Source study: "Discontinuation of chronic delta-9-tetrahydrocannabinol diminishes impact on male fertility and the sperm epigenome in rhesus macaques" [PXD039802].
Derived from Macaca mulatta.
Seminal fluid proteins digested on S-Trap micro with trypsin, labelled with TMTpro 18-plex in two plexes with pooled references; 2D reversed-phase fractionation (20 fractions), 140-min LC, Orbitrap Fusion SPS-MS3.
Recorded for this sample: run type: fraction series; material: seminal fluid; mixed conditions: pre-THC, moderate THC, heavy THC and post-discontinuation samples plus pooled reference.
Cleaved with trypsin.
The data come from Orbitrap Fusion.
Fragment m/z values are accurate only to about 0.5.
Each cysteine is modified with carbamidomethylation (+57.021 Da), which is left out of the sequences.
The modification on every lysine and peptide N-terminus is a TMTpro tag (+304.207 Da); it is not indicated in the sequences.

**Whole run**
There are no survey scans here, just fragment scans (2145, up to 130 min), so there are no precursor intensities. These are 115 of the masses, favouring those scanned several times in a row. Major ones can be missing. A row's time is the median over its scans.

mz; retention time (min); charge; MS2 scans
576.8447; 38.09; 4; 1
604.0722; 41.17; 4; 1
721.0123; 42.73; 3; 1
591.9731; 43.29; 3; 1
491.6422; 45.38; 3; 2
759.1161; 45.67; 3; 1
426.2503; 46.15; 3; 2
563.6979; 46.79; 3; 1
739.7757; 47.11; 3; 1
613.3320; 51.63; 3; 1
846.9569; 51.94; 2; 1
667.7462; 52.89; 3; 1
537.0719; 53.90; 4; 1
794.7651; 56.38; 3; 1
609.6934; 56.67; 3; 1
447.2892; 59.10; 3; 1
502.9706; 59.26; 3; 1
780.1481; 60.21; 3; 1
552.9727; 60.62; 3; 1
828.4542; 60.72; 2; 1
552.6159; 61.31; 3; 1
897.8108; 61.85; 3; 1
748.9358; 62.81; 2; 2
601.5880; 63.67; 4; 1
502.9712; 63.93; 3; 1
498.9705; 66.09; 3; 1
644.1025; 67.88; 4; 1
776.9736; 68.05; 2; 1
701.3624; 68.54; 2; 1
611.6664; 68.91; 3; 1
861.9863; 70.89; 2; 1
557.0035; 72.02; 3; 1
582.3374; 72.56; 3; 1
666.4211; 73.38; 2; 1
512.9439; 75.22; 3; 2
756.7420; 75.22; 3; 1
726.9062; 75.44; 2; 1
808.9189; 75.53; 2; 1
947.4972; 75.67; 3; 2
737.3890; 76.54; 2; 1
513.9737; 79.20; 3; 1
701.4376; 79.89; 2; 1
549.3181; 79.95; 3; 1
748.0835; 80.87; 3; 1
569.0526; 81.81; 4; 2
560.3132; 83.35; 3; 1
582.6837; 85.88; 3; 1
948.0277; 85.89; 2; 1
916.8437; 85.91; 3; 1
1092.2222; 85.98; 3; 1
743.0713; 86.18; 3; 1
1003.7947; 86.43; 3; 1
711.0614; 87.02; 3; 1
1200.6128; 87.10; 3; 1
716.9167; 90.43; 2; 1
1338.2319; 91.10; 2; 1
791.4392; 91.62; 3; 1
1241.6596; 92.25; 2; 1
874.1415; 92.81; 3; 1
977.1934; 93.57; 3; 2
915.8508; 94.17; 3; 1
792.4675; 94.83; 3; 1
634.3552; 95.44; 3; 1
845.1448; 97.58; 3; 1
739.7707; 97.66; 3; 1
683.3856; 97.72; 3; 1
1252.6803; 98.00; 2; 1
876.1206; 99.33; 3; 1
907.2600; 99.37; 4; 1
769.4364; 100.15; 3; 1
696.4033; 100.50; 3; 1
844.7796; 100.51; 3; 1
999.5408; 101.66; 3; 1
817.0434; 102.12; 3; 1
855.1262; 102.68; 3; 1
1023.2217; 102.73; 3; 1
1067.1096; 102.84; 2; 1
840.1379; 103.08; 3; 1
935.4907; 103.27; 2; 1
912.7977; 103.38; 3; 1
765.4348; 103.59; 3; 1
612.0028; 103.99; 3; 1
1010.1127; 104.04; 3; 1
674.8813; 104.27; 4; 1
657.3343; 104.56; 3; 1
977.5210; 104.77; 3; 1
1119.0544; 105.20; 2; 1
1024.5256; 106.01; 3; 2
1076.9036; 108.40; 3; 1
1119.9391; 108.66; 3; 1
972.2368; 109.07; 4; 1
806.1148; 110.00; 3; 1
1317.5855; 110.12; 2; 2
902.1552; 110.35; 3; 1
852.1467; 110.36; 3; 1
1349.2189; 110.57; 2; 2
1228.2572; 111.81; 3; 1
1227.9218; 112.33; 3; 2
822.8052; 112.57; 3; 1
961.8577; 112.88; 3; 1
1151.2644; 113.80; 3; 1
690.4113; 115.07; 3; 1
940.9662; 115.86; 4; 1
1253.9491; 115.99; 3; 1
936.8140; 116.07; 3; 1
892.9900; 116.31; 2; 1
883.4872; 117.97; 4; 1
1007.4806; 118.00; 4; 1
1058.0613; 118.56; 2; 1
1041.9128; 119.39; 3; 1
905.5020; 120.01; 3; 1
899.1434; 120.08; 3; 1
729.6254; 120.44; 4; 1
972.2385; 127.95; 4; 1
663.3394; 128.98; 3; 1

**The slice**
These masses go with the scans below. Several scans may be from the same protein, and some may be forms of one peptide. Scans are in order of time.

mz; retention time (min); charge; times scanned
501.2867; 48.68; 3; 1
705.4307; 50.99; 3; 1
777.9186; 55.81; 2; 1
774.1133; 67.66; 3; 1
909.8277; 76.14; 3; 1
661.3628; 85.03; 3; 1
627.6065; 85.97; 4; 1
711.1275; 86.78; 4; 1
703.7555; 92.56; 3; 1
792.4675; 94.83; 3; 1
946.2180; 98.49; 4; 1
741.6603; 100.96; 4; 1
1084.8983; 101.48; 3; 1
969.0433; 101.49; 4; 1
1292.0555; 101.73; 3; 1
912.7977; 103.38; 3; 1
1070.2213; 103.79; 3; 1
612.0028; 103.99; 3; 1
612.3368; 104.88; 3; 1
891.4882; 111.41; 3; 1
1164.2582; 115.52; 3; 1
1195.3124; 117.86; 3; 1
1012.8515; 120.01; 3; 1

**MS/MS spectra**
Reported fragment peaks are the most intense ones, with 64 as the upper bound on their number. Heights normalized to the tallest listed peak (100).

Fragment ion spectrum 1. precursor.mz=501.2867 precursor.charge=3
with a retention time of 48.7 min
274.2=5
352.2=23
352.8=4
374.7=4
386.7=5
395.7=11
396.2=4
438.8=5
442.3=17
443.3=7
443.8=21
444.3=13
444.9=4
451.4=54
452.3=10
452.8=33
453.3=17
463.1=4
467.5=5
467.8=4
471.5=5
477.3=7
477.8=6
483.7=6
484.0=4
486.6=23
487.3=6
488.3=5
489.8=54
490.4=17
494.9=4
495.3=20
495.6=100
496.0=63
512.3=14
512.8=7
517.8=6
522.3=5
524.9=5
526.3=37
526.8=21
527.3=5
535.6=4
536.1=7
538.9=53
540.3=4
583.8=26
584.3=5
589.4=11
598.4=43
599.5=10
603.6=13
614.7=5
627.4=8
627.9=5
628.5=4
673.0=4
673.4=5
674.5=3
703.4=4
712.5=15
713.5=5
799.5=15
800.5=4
Annotated peaks: 451.4 y1 +K, 598.4 y2 +F, 712.5 y3 +N, 799.5 y4 +S, 442.3 b1 +H, 589.4 b2 +F, 703.4 b3 +N, 352.2 b3^2, 395.7 b4^2 +S, 452.8 b5^2 +N, 526.3 b6^2 +F, 443.8 b5-H2O^2, 495.6 parent-H2O^3, 443.3 b1 iso1, 452.3 y1 iso1, 599.5 y2 iso1, 713.5 y3 iso1, 800.5 y4 iso1
Ranked matches:
1) HFNSNFK (0.99)

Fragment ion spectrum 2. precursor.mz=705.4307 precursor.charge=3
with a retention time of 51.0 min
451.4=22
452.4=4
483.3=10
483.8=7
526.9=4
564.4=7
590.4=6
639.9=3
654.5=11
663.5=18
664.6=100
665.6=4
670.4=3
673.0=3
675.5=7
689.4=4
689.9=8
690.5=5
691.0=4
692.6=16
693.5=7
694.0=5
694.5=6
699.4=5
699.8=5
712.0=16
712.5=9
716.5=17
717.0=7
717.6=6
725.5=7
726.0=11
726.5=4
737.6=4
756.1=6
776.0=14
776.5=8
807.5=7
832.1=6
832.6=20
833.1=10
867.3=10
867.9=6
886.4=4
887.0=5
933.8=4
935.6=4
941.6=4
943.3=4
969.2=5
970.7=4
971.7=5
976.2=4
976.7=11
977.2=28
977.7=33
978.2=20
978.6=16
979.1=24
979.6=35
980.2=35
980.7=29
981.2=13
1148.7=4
Annotated peaks: 451.4 y1 +K, 564.4 y2 +I, 692.6 y3 +Q, 807.5 y4 +D, 935.6 y5 +Q, 689.4 y10^2, 737.6 b1 +K, 590.4 b6^2, 654.5 b7^2 +Q, 712.0 b8^2 +D, 776.0 b9^2 +Q, 675.5 y3-NH3, 832.6 b10^2 or b2-H2O, 452.4 y1 iso1, 693.5 y3 iso1
Ranked matches:
1) KLGGSQQDQIK (0.99)

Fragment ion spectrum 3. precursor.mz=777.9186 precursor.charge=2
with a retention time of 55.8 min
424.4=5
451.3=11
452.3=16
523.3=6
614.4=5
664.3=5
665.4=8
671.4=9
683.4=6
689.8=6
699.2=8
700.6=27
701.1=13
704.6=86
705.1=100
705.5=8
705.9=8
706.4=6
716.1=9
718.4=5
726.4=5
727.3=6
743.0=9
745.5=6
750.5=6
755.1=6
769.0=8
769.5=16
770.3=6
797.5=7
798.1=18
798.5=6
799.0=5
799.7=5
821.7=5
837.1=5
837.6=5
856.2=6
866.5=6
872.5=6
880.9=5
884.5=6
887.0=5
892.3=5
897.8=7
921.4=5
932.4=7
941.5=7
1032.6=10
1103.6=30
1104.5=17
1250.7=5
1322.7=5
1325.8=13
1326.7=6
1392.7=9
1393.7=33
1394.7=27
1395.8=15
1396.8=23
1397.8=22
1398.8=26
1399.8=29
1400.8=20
Annotated peaks: 451.3 y1 +K, 614.4 y2 +Y, 671.4 y3 +G, 872.5 y5 +NS, 1032.6 y6 +C, 1103.6 y7 +A, 452.3 b1 +F, 523.3 b2 +A, 683.4 b3 +C, 797.5 b4 +N, 884.5 b5 +S, 941.5 b6 +G, 665.4 b3-H2O, 866.5 b5-H2O, 424.4 a1, 769.0 parent-H2O^2
Ranked matches:
1) FACNSGYK (0.99)

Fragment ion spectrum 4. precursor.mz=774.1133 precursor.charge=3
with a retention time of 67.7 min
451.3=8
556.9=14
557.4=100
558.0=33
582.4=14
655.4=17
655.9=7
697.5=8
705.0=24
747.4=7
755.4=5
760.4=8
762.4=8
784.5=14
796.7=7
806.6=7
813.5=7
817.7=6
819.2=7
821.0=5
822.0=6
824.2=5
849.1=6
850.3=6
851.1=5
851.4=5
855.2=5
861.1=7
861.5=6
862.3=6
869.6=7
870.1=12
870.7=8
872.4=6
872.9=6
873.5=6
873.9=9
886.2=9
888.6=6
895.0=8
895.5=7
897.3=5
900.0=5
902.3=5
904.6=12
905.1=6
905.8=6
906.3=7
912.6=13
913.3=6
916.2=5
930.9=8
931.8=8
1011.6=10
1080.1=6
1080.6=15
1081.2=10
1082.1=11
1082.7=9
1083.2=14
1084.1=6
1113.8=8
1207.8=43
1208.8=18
Annotated peaks: 451.3 y1 +K, 582.4 y2 +M, 697.5 y3 +D, 784.5 y4 +S, 912.6 y5 +Q, 1011.6 y6 +V, 1207.8 y8 +PV, 1113.8 b4, 557.4 b4^2, 655.4 b6^2 +PV, 705.0 b7^2 +V, 870.1 b10^2 +QSD, 1208.8 y8 iso1
Ranked matches:
1) KFNDPVVQSDMK (0.99)

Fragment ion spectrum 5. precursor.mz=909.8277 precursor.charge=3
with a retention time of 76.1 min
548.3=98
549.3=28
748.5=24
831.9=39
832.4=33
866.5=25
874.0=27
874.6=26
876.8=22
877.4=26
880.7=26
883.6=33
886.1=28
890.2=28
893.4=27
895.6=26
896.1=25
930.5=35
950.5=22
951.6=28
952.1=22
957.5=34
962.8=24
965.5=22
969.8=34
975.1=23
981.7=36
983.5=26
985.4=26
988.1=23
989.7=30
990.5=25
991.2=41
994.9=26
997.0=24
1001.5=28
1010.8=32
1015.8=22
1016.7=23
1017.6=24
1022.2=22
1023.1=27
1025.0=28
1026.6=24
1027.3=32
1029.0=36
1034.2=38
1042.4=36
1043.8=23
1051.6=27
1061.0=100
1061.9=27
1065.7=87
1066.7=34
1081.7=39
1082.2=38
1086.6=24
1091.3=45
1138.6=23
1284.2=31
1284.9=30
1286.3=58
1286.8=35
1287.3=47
Annotated peaks: 548.3 y2 +PK, 748.5 y4 +SL, 1065.7 y7 +PGY, 1138.6 y18^2, 951.6 b6, 831.9 b12^2, 880.7 b13^2 +P, 1034.2 b16^2 +GYS, 950.5 y6-H2O, 1025.0 y16^2 or b16-H2O^2, 549.3 y2 iso1, 1066.7 y7 iso1
Ranked matches:
1) FVQGNTVEVSCHPGYSLPK (0.90)

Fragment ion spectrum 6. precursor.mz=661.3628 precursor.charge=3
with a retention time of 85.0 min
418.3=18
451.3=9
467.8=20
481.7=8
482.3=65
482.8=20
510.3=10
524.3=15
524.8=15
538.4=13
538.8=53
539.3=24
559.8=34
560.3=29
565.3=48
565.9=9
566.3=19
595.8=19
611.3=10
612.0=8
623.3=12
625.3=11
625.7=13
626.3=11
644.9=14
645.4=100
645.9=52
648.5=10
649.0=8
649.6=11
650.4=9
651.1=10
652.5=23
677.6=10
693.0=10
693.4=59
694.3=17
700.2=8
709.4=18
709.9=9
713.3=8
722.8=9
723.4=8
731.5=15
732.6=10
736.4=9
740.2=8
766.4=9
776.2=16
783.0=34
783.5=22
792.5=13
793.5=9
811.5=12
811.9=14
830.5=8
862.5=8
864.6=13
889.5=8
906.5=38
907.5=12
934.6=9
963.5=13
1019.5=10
Annotated peaks: 418.3 y4, 565.3 y5 +F, 693.4 y6 +Q, 792.5 y7 +V, 906.5 y8 +N, 1019.5 y9 +L, 510.3 y9^2, 559.8 y10^2 +V, 623.3 b4, 736.4 b5 +L, 864.6 b6 +Q, 963.5 b7 +V, 482.3 b7^2, 538.8 b8^2 +L, 595.8 b9^2 +N, 645.4 b10^2 +V, 783.0 b12^2 +QF, 811.5 b13^2 +G, 451.3 a2, 538.4 a3, 694.3 y6 iso1, 907.5 y8 iso1
Ranked matches:
1) SSSGLQVLNVQFGGER (0.99)

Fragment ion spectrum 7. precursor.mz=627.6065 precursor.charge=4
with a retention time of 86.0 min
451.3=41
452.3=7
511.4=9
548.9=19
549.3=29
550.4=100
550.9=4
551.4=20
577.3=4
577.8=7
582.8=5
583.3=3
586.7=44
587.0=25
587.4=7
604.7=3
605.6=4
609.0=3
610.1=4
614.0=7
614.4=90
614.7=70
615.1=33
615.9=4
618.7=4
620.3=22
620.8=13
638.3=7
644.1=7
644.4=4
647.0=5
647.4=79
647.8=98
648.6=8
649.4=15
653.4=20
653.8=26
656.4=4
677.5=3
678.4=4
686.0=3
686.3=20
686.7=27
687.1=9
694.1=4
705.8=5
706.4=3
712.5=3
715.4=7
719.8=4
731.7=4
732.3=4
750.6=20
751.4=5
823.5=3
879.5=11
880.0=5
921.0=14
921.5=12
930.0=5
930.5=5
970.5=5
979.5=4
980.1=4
Annotated peaks: 451.3 y1 +K, 550.4 y2 +V, 649.4 y3 +V, 750.6 y4 +T, 511.4 b10^3, 549.3 b11^3 +L, 879.5 b12^2 +I, 586.7 b12^3, 921.0 b13-H2O^2, 686.7 b15^3 or y9-H2O^2, 452.3 y1 iso1, 751.4 y4 iso1
Ranked matches:
1) GHFQNTEFHELITVVK (0.90)

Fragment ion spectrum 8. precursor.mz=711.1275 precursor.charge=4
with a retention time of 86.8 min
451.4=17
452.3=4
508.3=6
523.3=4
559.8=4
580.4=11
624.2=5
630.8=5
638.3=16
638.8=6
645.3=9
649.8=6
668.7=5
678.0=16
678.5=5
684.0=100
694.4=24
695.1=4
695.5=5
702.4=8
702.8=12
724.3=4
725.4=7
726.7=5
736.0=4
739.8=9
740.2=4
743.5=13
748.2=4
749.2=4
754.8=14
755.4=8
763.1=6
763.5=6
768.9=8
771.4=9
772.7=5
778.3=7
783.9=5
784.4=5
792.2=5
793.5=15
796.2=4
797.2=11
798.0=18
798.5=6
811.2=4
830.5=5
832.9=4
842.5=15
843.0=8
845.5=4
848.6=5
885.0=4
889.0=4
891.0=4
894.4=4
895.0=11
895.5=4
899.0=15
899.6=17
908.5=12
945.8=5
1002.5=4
Annotated peaks: 451.4 y1 +K, 580.4 y2 +E, 694.4 y3 +N, 793.5 y4 +V, 908.5 y5 +D, 848.6 y11^2, 1002.5 y14^2 +NGH, 725.4 b4, 768.9 b11^2, 842.5 b12^2 +F, 899.0 b13^2 +I, 684.0 b15^3 +HD, 754.8 b17^3 +VN, 798.0 b18^3 +E, 638.3 b3 or b9^2, 452.3 y1 iso1
Ranked matches:
1) VAYSLNGHEFNFIHDVNEK (0.99)

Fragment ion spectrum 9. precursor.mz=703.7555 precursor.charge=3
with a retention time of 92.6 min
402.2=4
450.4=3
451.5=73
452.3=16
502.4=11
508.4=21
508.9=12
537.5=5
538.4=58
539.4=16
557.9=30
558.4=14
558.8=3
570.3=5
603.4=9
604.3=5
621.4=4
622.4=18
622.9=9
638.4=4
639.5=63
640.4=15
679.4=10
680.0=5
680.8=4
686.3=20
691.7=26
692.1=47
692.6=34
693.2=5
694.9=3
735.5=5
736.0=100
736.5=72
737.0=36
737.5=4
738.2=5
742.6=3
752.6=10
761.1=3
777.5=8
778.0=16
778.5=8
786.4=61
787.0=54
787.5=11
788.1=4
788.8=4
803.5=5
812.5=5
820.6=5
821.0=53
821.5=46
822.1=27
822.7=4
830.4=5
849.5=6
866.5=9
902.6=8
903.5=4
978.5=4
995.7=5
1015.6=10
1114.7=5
Annotated peaks: 451.5 y1 +K, 538.4 y2 +S, 639.5 y3 +T, 752.6 y4 +L, 866.5 y5 +N, 995.7 y6 +E, 603.4 b3 +SPN, 803.5 b5 +SI, 902.6 b6 +V, 1015.6 b7 +I, 508.4 b7^2, 1114.7 b8 +V, 557.9 b8^2, 679.4 b10^2 +EN, 736.0 b11^2 +L, 786.4 b12^2 +T, 621.4 y3-H2O, 735.5 y4-NH3, 849.5 y5-NH3, 978.5 y6-NH3, 777.5 b12-H2O^2, 821.0 b13-H2O^2, 622.4 b9^2 or y3-NH3, 452.3 y1 iso1, 539.4 y2 iso1, 640.4 y3 iso1, 903.5 b6 iso1
Ranked matches:
1) SPNSIVIVENLTSK (0.99)

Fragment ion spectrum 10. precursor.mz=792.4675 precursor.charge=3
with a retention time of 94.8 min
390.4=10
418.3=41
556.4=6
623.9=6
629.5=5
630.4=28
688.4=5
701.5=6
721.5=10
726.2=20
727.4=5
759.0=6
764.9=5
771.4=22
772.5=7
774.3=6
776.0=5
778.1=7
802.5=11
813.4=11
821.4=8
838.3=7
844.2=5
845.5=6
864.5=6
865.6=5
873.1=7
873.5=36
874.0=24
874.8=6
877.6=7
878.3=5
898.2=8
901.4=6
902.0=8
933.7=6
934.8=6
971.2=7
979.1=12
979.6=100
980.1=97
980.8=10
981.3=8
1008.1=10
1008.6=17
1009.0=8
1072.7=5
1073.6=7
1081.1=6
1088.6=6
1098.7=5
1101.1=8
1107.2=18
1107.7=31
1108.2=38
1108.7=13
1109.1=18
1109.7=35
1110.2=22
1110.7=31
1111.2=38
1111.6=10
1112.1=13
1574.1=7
Annotated peaks: 721.5 y3 +NKR, 933.7 y5 +LV, 623.9 y8^2 +LAE, 688.4 y9^2 +E, 1574.1 y11 +PT, 838.3 y12^2 +T, 873.5 y13^2 +A, 979.6 y15^2 +PD, 418.3 b1 +L, 630.4 b3 +PD, 701.5 b4 +A, 802.5 b5 +T, 1101.1 b15^2, 864.5 y13-H2O^2, 556.4 b8-H2O^2, 390.4 a1
Ranked matches:
1) LPDATPTELAELVNKR (0.99)

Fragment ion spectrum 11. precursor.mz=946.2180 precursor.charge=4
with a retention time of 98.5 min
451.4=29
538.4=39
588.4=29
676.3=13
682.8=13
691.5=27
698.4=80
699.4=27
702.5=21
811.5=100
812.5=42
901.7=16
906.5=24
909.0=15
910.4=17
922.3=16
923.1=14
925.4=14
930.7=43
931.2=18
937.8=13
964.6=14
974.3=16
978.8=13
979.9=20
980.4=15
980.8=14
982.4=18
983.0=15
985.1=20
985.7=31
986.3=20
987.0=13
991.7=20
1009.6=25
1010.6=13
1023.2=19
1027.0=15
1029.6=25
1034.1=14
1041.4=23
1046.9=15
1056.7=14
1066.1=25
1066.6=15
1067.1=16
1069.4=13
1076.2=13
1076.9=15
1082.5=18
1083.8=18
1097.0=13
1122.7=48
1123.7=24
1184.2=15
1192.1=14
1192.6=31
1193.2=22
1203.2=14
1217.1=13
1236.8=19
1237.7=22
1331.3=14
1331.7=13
Annotated peaks: 451.4 y1 +K, 538.4 y2 +S, 698.4 y3 +C, 811.5 y4 +L, 691.5 y10^2, 922.3 y14^2, 986.3 y15^2 +Q, 1066.1 y16^2 +C, 588.4 b3 +LAV, 702.5 b4 +N, 1009.6 b6 +CF, 1122.7 b7 +L, 1192.1 b18-H2O^2, 699.4 y3 iso1, 812.5 y4 iso1, 1010.6 b6 iso1, 1123.7 b7 iso1
Ranked matches:
1) LAVNCFLNDN[+0.9840]GQCQCTSIGAQNTVLCSK (0.55)
2) LAVNCFLNDNGQCQCTSIGAQNTVLCSK via the M+1 peak (0.15)
3) LAVNCFLNDNGQ[+0.9840]CQCTSIGAQNTVLCSK (0.05)
4) LAVNCFLNDNGQCQCTSIGAQN[+0.9840]TVLCSK (0.05)

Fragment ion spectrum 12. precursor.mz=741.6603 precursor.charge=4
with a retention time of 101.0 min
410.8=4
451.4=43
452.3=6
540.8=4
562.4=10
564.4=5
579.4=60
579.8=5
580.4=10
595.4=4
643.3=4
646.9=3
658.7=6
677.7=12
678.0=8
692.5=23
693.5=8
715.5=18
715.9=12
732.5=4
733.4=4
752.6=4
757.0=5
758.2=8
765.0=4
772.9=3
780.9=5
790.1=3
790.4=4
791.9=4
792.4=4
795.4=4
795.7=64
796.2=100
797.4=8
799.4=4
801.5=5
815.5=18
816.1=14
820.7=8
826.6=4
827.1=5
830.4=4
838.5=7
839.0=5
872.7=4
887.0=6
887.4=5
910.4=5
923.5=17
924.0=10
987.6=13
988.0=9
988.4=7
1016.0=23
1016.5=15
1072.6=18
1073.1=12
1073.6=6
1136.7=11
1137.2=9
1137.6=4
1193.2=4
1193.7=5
Annotated peaks: 451.4 y1 +K, 579.4 y2 +Q, 692.5 y3 +L, 820.7 y4 +Q, 1193.7 b8, 715.5 b10^2 +VH, 765.0 b11^2 +V, 815.5 b12^2 +T, 987.6 b16^2, 1016.0 b17^2 +G, 1072.6 b18^2 +L, 1136.7 b19^2 +Q, 1193.2 b20^2 +L, 562.4 y2-NH3, 923.5 b14^2 or a6, 452.3 y1 iso1, 693.5 y3 iso1
Ranked matches:
1) SNTVMNELVHVTSEGAGLQLQK (0.99)

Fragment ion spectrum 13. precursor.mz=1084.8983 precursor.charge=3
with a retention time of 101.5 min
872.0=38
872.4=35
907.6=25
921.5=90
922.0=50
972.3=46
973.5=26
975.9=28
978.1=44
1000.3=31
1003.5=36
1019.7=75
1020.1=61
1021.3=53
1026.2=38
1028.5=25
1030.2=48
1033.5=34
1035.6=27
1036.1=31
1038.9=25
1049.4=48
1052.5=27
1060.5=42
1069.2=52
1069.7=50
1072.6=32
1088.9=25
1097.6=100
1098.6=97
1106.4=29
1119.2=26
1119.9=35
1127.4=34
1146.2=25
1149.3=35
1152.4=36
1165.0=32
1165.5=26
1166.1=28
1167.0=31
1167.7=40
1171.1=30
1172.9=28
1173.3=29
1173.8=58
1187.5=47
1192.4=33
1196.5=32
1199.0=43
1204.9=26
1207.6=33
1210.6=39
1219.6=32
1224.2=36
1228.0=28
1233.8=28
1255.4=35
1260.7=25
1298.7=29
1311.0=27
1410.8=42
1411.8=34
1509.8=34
Annotated peaks: 1000.3 y8, 1097.6 y9 +P, 1196.5 y10 +V, 1410.8 y12 +IT, 1509.8 y13 +V, 1260.7 b9, 872.0 b14^2, 921.5 b15^2 +V, 978.1 b16^2 +I, 1028.5 b17^2 +T, 1411.8 y12 iso1
Ranked matches:
1) ETAEAFLGHPVTNAVITVPAYFNDSQR via the M+1 peak (0.40)

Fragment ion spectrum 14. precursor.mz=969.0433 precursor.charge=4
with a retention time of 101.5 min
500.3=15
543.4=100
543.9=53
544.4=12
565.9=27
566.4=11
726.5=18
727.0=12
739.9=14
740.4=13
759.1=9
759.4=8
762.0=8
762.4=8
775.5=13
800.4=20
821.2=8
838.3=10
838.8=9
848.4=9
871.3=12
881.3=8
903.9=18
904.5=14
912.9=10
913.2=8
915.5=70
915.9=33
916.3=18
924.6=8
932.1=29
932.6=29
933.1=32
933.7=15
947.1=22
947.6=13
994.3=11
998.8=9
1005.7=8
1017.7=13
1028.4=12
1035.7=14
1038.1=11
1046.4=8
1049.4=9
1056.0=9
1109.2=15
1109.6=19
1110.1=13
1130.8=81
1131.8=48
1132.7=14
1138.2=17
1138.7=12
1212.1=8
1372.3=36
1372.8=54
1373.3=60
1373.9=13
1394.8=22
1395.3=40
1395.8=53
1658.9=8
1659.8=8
Annotated peaks: 775.5 y4, 543.4 y7^2 +PGR, 726.5 y11^2, 762.4 y12^2 +A, 903.9 y15^2 +PDA, 932.1 y16^2 +G, 1109.2 y20^2, 739.9 y20^3, 759.1 y21^3 +G, 821.2 y23^3 +DA, 1372.3 y26^2 +PEG, 915.5 y26^3, 904.5 b7, 1017.7 b8 +L, 1130.8 b9 +I, 994.3 y18-H2O^2, 1395.8 b12-H2O, 1394.8 y10 or b28^2, 1131.8 b9 iso1
Ranked matches:
1) LTAGLGSLIPEGDAGPDAAGPDAAGPLVPGRPQVK (0.90)

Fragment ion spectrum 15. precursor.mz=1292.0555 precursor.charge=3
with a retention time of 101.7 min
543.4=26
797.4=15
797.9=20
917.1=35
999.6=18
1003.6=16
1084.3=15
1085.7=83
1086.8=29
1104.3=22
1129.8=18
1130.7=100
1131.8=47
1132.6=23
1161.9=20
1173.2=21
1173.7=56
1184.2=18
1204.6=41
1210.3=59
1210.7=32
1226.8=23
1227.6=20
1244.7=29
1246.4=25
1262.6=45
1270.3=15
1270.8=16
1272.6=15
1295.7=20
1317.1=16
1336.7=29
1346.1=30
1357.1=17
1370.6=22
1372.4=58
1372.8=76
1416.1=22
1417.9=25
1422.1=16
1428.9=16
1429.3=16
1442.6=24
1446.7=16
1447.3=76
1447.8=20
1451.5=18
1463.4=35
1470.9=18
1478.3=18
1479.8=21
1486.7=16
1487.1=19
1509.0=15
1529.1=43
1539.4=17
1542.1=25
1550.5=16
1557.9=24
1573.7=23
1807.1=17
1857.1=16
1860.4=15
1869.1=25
Annotated peaks: none
Ranked matches: none found

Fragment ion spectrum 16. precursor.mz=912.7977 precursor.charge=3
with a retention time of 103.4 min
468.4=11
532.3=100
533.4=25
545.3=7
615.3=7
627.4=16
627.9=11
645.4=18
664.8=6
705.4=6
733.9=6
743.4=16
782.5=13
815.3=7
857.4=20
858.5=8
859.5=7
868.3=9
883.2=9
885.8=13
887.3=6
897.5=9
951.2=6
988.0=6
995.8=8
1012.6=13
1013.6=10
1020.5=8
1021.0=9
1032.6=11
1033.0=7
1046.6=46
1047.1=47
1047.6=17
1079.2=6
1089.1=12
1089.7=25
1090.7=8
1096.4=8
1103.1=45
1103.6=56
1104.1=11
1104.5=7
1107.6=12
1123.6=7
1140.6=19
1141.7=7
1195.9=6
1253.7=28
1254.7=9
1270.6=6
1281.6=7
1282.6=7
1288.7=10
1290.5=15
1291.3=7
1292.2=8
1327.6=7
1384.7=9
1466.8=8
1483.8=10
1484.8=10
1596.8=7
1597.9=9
Annotated peaks: 532.3 y4, 645.4 y5 +I, 782.5 y6 +H, 897.5 y7 +D, 1012.6 y8 +D, 1140.6 y9 +Q, 1253.7 y10 +I, 705.4 y12^2 +GV, 1466.8 y13 +G, 815.3 y14^2 +Y, 468.4 b1 +Y, 615.3 b2 +F, 743.4 b3 +Q, 857.4 b4 +N, 1020.5 b5 +Y, 1107.6 b6 +S, 1270.6 b7 +Y, 1327.6 b8 +G, 1384.7 b9 +G, 1483.8 b10 +V, 1596.8 b11 +I, 1046.6 b15^2, 1103.1 b16^2 +I, 1281.6 b19^2 +PFL, 1123.6 y9-NH3, 627.4 y10^2 or y5-H2O, 533.4 y4 iso1, 858.5 b4 iso1, 1013.6 y8 iso1, 1141.7 y9 iso1, 1254.7 y10 iso1, 1484.8 b10 iso1
Ranked matches:
1) YFQNYSYGGVIQDDHIPFLR (0.99)

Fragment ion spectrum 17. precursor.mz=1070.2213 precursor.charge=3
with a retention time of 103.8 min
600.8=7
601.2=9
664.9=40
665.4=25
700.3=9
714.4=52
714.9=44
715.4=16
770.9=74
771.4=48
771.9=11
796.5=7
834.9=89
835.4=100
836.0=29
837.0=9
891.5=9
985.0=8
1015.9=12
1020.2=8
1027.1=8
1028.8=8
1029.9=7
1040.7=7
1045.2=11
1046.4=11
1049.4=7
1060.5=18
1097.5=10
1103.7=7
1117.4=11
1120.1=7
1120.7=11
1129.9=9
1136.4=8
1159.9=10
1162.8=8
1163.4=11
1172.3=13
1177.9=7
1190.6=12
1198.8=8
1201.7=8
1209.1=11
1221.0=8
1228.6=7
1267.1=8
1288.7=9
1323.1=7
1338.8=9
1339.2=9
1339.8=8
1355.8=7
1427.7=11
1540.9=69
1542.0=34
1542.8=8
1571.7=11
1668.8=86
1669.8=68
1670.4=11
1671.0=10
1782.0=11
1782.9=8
Annotated peaks: 1103.7 y9, 1571.7 y13, 1668.8 y14 +P, 835.4 y14^2, 1782.0 y15 +L, 891.5 y15^2, 1163.4 y20^2, 796.5 b4, 601.2 b8^2, 664.9 b9^2 +Q, 1427.7 b10 +V, 714.4 b10^2, 1540.9 b11 +L, 770.9 b11^2, 1338.8 b21^2, 1323.1 y23-H2O^2, 1542.0 b11 iso1, 1669.8 y14 iso1, 1782.9 y15 iso1
Ranked matches:
1) LQIHSMADQVLPPGWQEEQAITWAR (0.90)

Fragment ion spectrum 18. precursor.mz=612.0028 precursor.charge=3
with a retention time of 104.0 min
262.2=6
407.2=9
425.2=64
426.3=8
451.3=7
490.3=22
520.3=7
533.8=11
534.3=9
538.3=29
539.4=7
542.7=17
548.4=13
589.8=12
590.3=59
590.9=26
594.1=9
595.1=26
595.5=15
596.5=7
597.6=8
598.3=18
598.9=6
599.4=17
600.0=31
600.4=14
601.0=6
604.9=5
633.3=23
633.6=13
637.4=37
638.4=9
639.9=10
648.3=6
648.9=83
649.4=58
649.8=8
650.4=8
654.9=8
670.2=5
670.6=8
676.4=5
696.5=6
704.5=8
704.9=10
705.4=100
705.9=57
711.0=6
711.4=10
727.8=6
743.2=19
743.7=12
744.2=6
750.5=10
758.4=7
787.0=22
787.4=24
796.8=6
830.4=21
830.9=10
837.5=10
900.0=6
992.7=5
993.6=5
Annotated peaks: 262.2 y2 +SR, 425.2 y3 +Y, 538.3 y4 +L, 637.4 y5 +V, 750.5 y6 +L, 837.5 y7 +S, 542.7 b7^2, 648.9 b9^2 +LV, 705.4 b10^2 +L, 787.4 b11^2 +Y, 830.4 b12^2 +S, 407.2 y3-H2O, 520.3 y4-H2O, 490.3 b6-H2O^2, 533.8 b7-H2O^2, 590.3 b8-H2O^2, 639.9 b9-H2O^2, 426.3 y3 iso1, 539.4 y4 iso1, 638.4 y5 iso1
Ranked matches:
1) EDFTSLSLVLYSR (0.90)

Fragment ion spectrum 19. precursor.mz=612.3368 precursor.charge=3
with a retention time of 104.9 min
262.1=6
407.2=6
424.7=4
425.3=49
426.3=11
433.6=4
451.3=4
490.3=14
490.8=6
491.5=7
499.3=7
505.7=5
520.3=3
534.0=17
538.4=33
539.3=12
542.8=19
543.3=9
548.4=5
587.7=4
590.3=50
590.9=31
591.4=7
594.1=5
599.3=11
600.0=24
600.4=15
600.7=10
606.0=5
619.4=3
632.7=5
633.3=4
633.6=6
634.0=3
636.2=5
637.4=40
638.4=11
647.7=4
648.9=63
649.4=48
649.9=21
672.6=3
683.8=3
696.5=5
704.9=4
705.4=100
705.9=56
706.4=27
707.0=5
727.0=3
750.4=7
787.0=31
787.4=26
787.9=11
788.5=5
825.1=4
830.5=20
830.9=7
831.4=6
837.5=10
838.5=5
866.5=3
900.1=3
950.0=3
Annotated peaks: 262.1 y2 +SR, 425.3 y3 +Y, 538.4 y4 +L, 637.4 y5 +V, 750.4 y6 +L, 837.5 y7 +S, 542.8 b7^2, 599.3 b8^2 +L, 648.9 b9^2 +V, 705.4 b10^2 +L, 787.0 b11^2 +Y, 830.5 b12^2 +S, 407.2 y3-H2O, 520.3 y4-H2O, 619.4 y5-H2O, 866.5 b5-H2O, 490.3 b6-H2O^2, 534.0 b7-H2O^2, 590.3 b8-H2O^2, 426.3 y3 iso1, 539.3 y4 iso1, 638.4 y5 iso1, 838.5 y7 iso1
Ranked matches:
1) EDFTSLSLVLYSR via the M+1 peak (0.90)

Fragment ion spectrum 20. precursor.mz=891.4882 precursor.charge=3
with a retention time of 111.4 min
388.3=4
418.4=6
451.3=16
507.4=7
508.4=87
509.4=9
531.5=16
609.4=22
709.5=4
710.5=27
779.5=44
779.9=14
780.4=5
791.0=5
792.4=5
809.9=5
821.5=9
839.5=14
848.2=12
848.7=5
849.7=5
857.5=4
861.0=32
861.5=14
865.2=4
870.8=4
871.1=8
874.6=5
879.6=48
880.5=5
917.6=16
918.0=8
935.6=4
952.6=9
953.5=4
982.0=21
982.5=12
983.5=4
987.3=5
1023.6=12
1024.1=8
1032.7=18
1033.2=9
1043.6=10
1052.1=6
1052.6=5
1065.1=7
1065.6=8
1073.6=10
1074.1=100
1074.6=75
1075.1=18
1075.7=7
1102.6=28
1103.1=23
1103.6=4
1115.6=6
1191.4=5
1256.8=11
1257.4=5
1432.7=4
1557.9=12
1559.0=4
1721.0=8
Annotated peaks: 451.3 y1 +K, 508.4 y2 +G, 609.4 y3 +T, 710.5 y4 +T, 839.5 y5 +E, 952.6 y6 +L, 1115.6 y7 +Y, 418.4 b1 +L, 531.5 b2 +L, 857.5 b5 +PND, 1043.6 b6 +W, 1557.9 b11, 779.5 b11^2, 1721.0 b12 +Y, 861.0 b12^2, 917.6 b13^2 +L, 982.0 b14^2 +E, 1032.7 b15^2 +T, 821.5 y5-H2O, 935.6 y6-NH3, 1074.1 b16-H2O^2, 1102.6 a7 or b17-H2O^2, 509.4 y2 iso1, 953.5 y6 iso1, 1559.0 b11 iso1
Ranked matches:
1) LLPNDWSADQLYLETTGK (0.99)

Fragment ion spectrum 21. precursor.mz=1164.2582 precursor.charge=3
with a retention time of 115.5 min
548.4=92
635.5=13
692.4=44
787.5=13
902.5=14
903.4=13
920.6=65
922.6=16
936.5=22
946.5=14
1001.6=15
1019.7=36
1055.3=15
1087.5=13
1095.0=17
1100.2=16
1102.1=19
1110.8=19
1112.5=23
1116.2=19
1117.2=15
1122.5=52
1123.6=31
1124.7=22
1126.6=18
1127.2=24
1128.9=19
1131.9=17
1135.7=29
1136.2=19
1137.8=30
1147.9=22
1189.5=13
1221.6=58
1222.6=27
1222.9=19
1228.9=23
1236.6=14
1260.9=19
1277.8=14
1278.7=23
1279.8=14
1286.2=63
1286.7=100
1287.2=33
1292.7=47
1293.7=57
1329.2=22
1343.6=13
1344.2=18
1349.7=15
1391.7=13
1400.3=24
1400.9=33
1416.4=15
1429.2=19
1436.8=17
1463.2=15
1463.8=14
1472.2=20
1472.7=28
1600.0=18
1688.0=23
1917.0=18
Annotated peaks: 548.4 y2 +PK, 635.5 y3 +S, 692.4 y4 +G, 920.6 y6 +DL, 1019.7 y7 +V, 1260.9 y9 +LQ, 946.5 y14^2, 1100.2 y17^2 +GSY, 1135.7 y18^2 +A, 936.5 b6, 1122.5 b7 +W, 1221.6 b8 +V, 1292.7 b9 +A, 1349.7 b10 +G, 1436.8 b11 +S, 1917.0 b15, 1116.2 b17^2 +QW, 1236.6 b19^2 +LQ, 1286.2 b20^2 +V, 1343.6 b21^2 +D, 1400.3 b22^2 +L, 1472.2 b24^2 +GS, 1126.6 y18-H2O^2, 1463.2 b24-H2O^2, 1123.6 b7 iso1, 1222.6 b8 iso1
Ranked matches:
1) QGNFNAWVAGSYSN[+0.9840]DQWLQVDLGSPK (0.60)
2) QGNFNAWVAGSYSNDQ[+0.9840]WLQVDLGSPK (0.30)

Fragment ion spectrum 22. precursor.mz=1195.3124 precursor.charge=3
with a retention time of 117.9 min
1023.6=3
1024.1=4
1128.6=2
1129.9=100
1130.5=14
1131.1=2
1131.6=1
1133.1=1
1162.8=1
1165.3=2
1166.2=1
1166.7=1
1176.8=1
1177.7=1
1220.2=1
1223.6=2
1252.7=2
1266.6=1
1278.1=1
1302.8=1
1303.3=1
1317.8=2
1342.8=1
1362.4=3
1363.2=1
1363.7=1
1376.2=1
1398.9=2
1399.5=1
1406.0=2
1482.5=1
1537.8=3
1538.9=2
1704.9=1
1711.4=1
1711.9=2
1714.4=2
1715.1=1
Annotated peaks: 1023.6 y15^2, 1252.7 b8, 1537.8 b11 +LGD, 1538.9 b11 iso1
Ranked matches:
1) YTLNVLEDLGDGQKANDDIIVNWVNR via the M+1 peak (0.60)

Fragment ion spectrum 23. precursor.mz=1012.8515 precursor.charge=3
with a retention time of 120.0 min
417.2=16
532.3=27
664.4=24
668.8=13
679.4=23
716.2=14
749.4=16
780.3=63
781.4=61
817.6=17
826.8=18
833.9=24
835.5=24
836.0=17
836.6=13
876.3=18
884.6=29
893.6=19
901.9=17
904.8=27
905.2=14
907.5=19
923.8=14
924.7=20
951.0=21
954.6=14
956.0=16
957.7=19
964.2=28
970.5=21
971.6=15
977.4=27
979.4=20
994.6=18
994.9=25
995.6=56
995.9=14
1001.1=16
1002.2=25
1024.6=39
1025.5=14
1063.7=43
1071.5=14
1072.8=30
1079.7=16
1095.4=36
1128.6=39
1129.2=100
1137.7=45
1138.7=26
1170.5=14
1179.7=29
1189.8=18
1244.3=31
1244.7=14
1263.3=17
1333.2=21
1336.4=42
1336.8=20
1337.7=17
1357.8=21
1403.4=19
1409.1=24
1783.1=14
Annotated peaks: 417.2 y4, 532.3 y5 +D, 679.4 y6 +F, 780.3 y7 +T, 893.6 y8 +I, 1024.6 b7, 1137.7 b8 +L, 835.5 b13^2, 1783.1 b14 +I, 956.0 b15^2 +Q, 1128.6 b18^2 +TMI, 907.5 b6-H2O, 1025.5 b7 iso1, 1138.7 b8 iso1
Ranked matches:
1) GVYITSVLSEDNSIQTMITFDQGGR via the M+1 peak (0.75)
2) GVYITSVLSEDN[+0.9840]SIQTMITFDQGGR (0.10)
3) GVYITSVLSEDNSIQ[+0.9840]TMITFDQGGR (0.05)

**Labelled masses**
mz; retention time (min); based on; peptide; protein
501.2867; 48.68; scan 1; HFNSNFK; Amine oxidase (G7MNG0)
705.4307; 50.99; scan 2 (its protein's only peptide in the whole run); KLGGSQQDQIK; TALDO1 (rests on one peptide)
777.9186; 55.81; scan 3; FACNSGYK; CFH
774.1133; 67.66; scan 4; KFNDPVVQSDMK; HSPA1L
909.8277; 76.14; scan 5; FVQGNTVEVSCHPGYSLPK; CFH
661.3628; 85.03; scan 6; SSSGLQVLNVQFGGER; Amine oxidase (G7MNG0)
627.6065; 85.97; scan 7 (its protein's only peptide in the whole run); GHFQNTEFHELITVVK; RBBP9 (rests on one peptide)
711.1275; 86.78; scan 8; VAYSLNGHEFNFIHDVNEK; MFGE8
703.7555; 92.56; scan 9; SPNSIVIVENLTSK; CFH
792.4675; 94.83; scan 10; LPDATPTELAELVNKR; Vitamin D-binding protein (F6WR51)
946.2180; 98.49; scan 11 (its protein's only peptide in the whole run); LAVNCFLNDN[+0.9840]GQCQCTSIGAQNTVLCSK (uncertain); TACSTD1, if the peptide is right (rests on one peptide)
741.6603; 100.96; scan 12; SNTVMNELVHVTSEGAGLQLQK; GAA
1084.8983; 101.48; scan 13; ETAEAFLGHPVTNAVITVPAYFNDSQR via the M+1 peak (only a guess); HSPA1L, if the peptide is right
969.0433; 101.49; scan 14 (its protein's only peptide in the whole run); LTAGLGSLIPEGDAGPDAAGPDAAGPLVPGRPQVK; CPD (rests on one peptide)
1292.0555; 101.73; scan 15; no label; -
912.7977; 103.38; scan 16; YFQNYSYGGVIQDDHIPFLR; QPCT
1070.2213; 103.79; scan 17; LQIHSMADQVLPPGWQEEQAITWAR; Amine oxidase (G7MNG0)
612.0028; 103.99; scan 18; EDFTSLSLVLYSR; Vitamin D-binding protein (F6WR51)
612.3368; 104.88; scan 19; EDFTSLSLVLYSR via the M+1 peak; Vitamin D-binding protein (F6WR51)
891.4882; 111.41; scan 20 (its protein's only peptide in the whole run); LLPNDWSADQLYLETTGK; PXYLP1 (rests on one peptide)
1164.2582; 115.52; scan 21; QGNFNAWVAGSYSN[+0.9840]DQWLQVDLGSPK (site uncertain); MFGE8
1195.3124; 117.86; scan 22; YTLNVLEDLGDGQKANDDIIVNWVNR via the M+1 peak (uncertain); PLS3, if the peptide is right
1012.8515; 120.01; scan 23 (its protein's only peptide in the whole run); GVYITSVLSEDNSIQTMITFDQGGR via the M+1 peak (uncertain); SORT1 (rests on one peptide)

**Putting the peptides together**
- Scans 1, 6 and 17: 3 peptides of Amine oxidase (EGK_14339, G7MNG0). These scans cover residues 334-349, 434-440 and 599-623 of its 755 residues.
- Scans 3, 5 and 9: 3 peptides of Complement factor H (CFH, H9H3P6). These scans cover residues 176-183, 406-424 and 755-768 of its 1235 residues.
- Scans 8 and 21: 2 peptides of Lactadherin isoform a (MFGE8, G7MYS0). These scans cover residues 160-178 and 272-297 of its 387 residues.
- Scans 10, 18 and 19: 2 peptides of Vitamin D-binding protein (GC, F6WR51). These scans cover residues 54-66 and 446-461 of its 509 residues.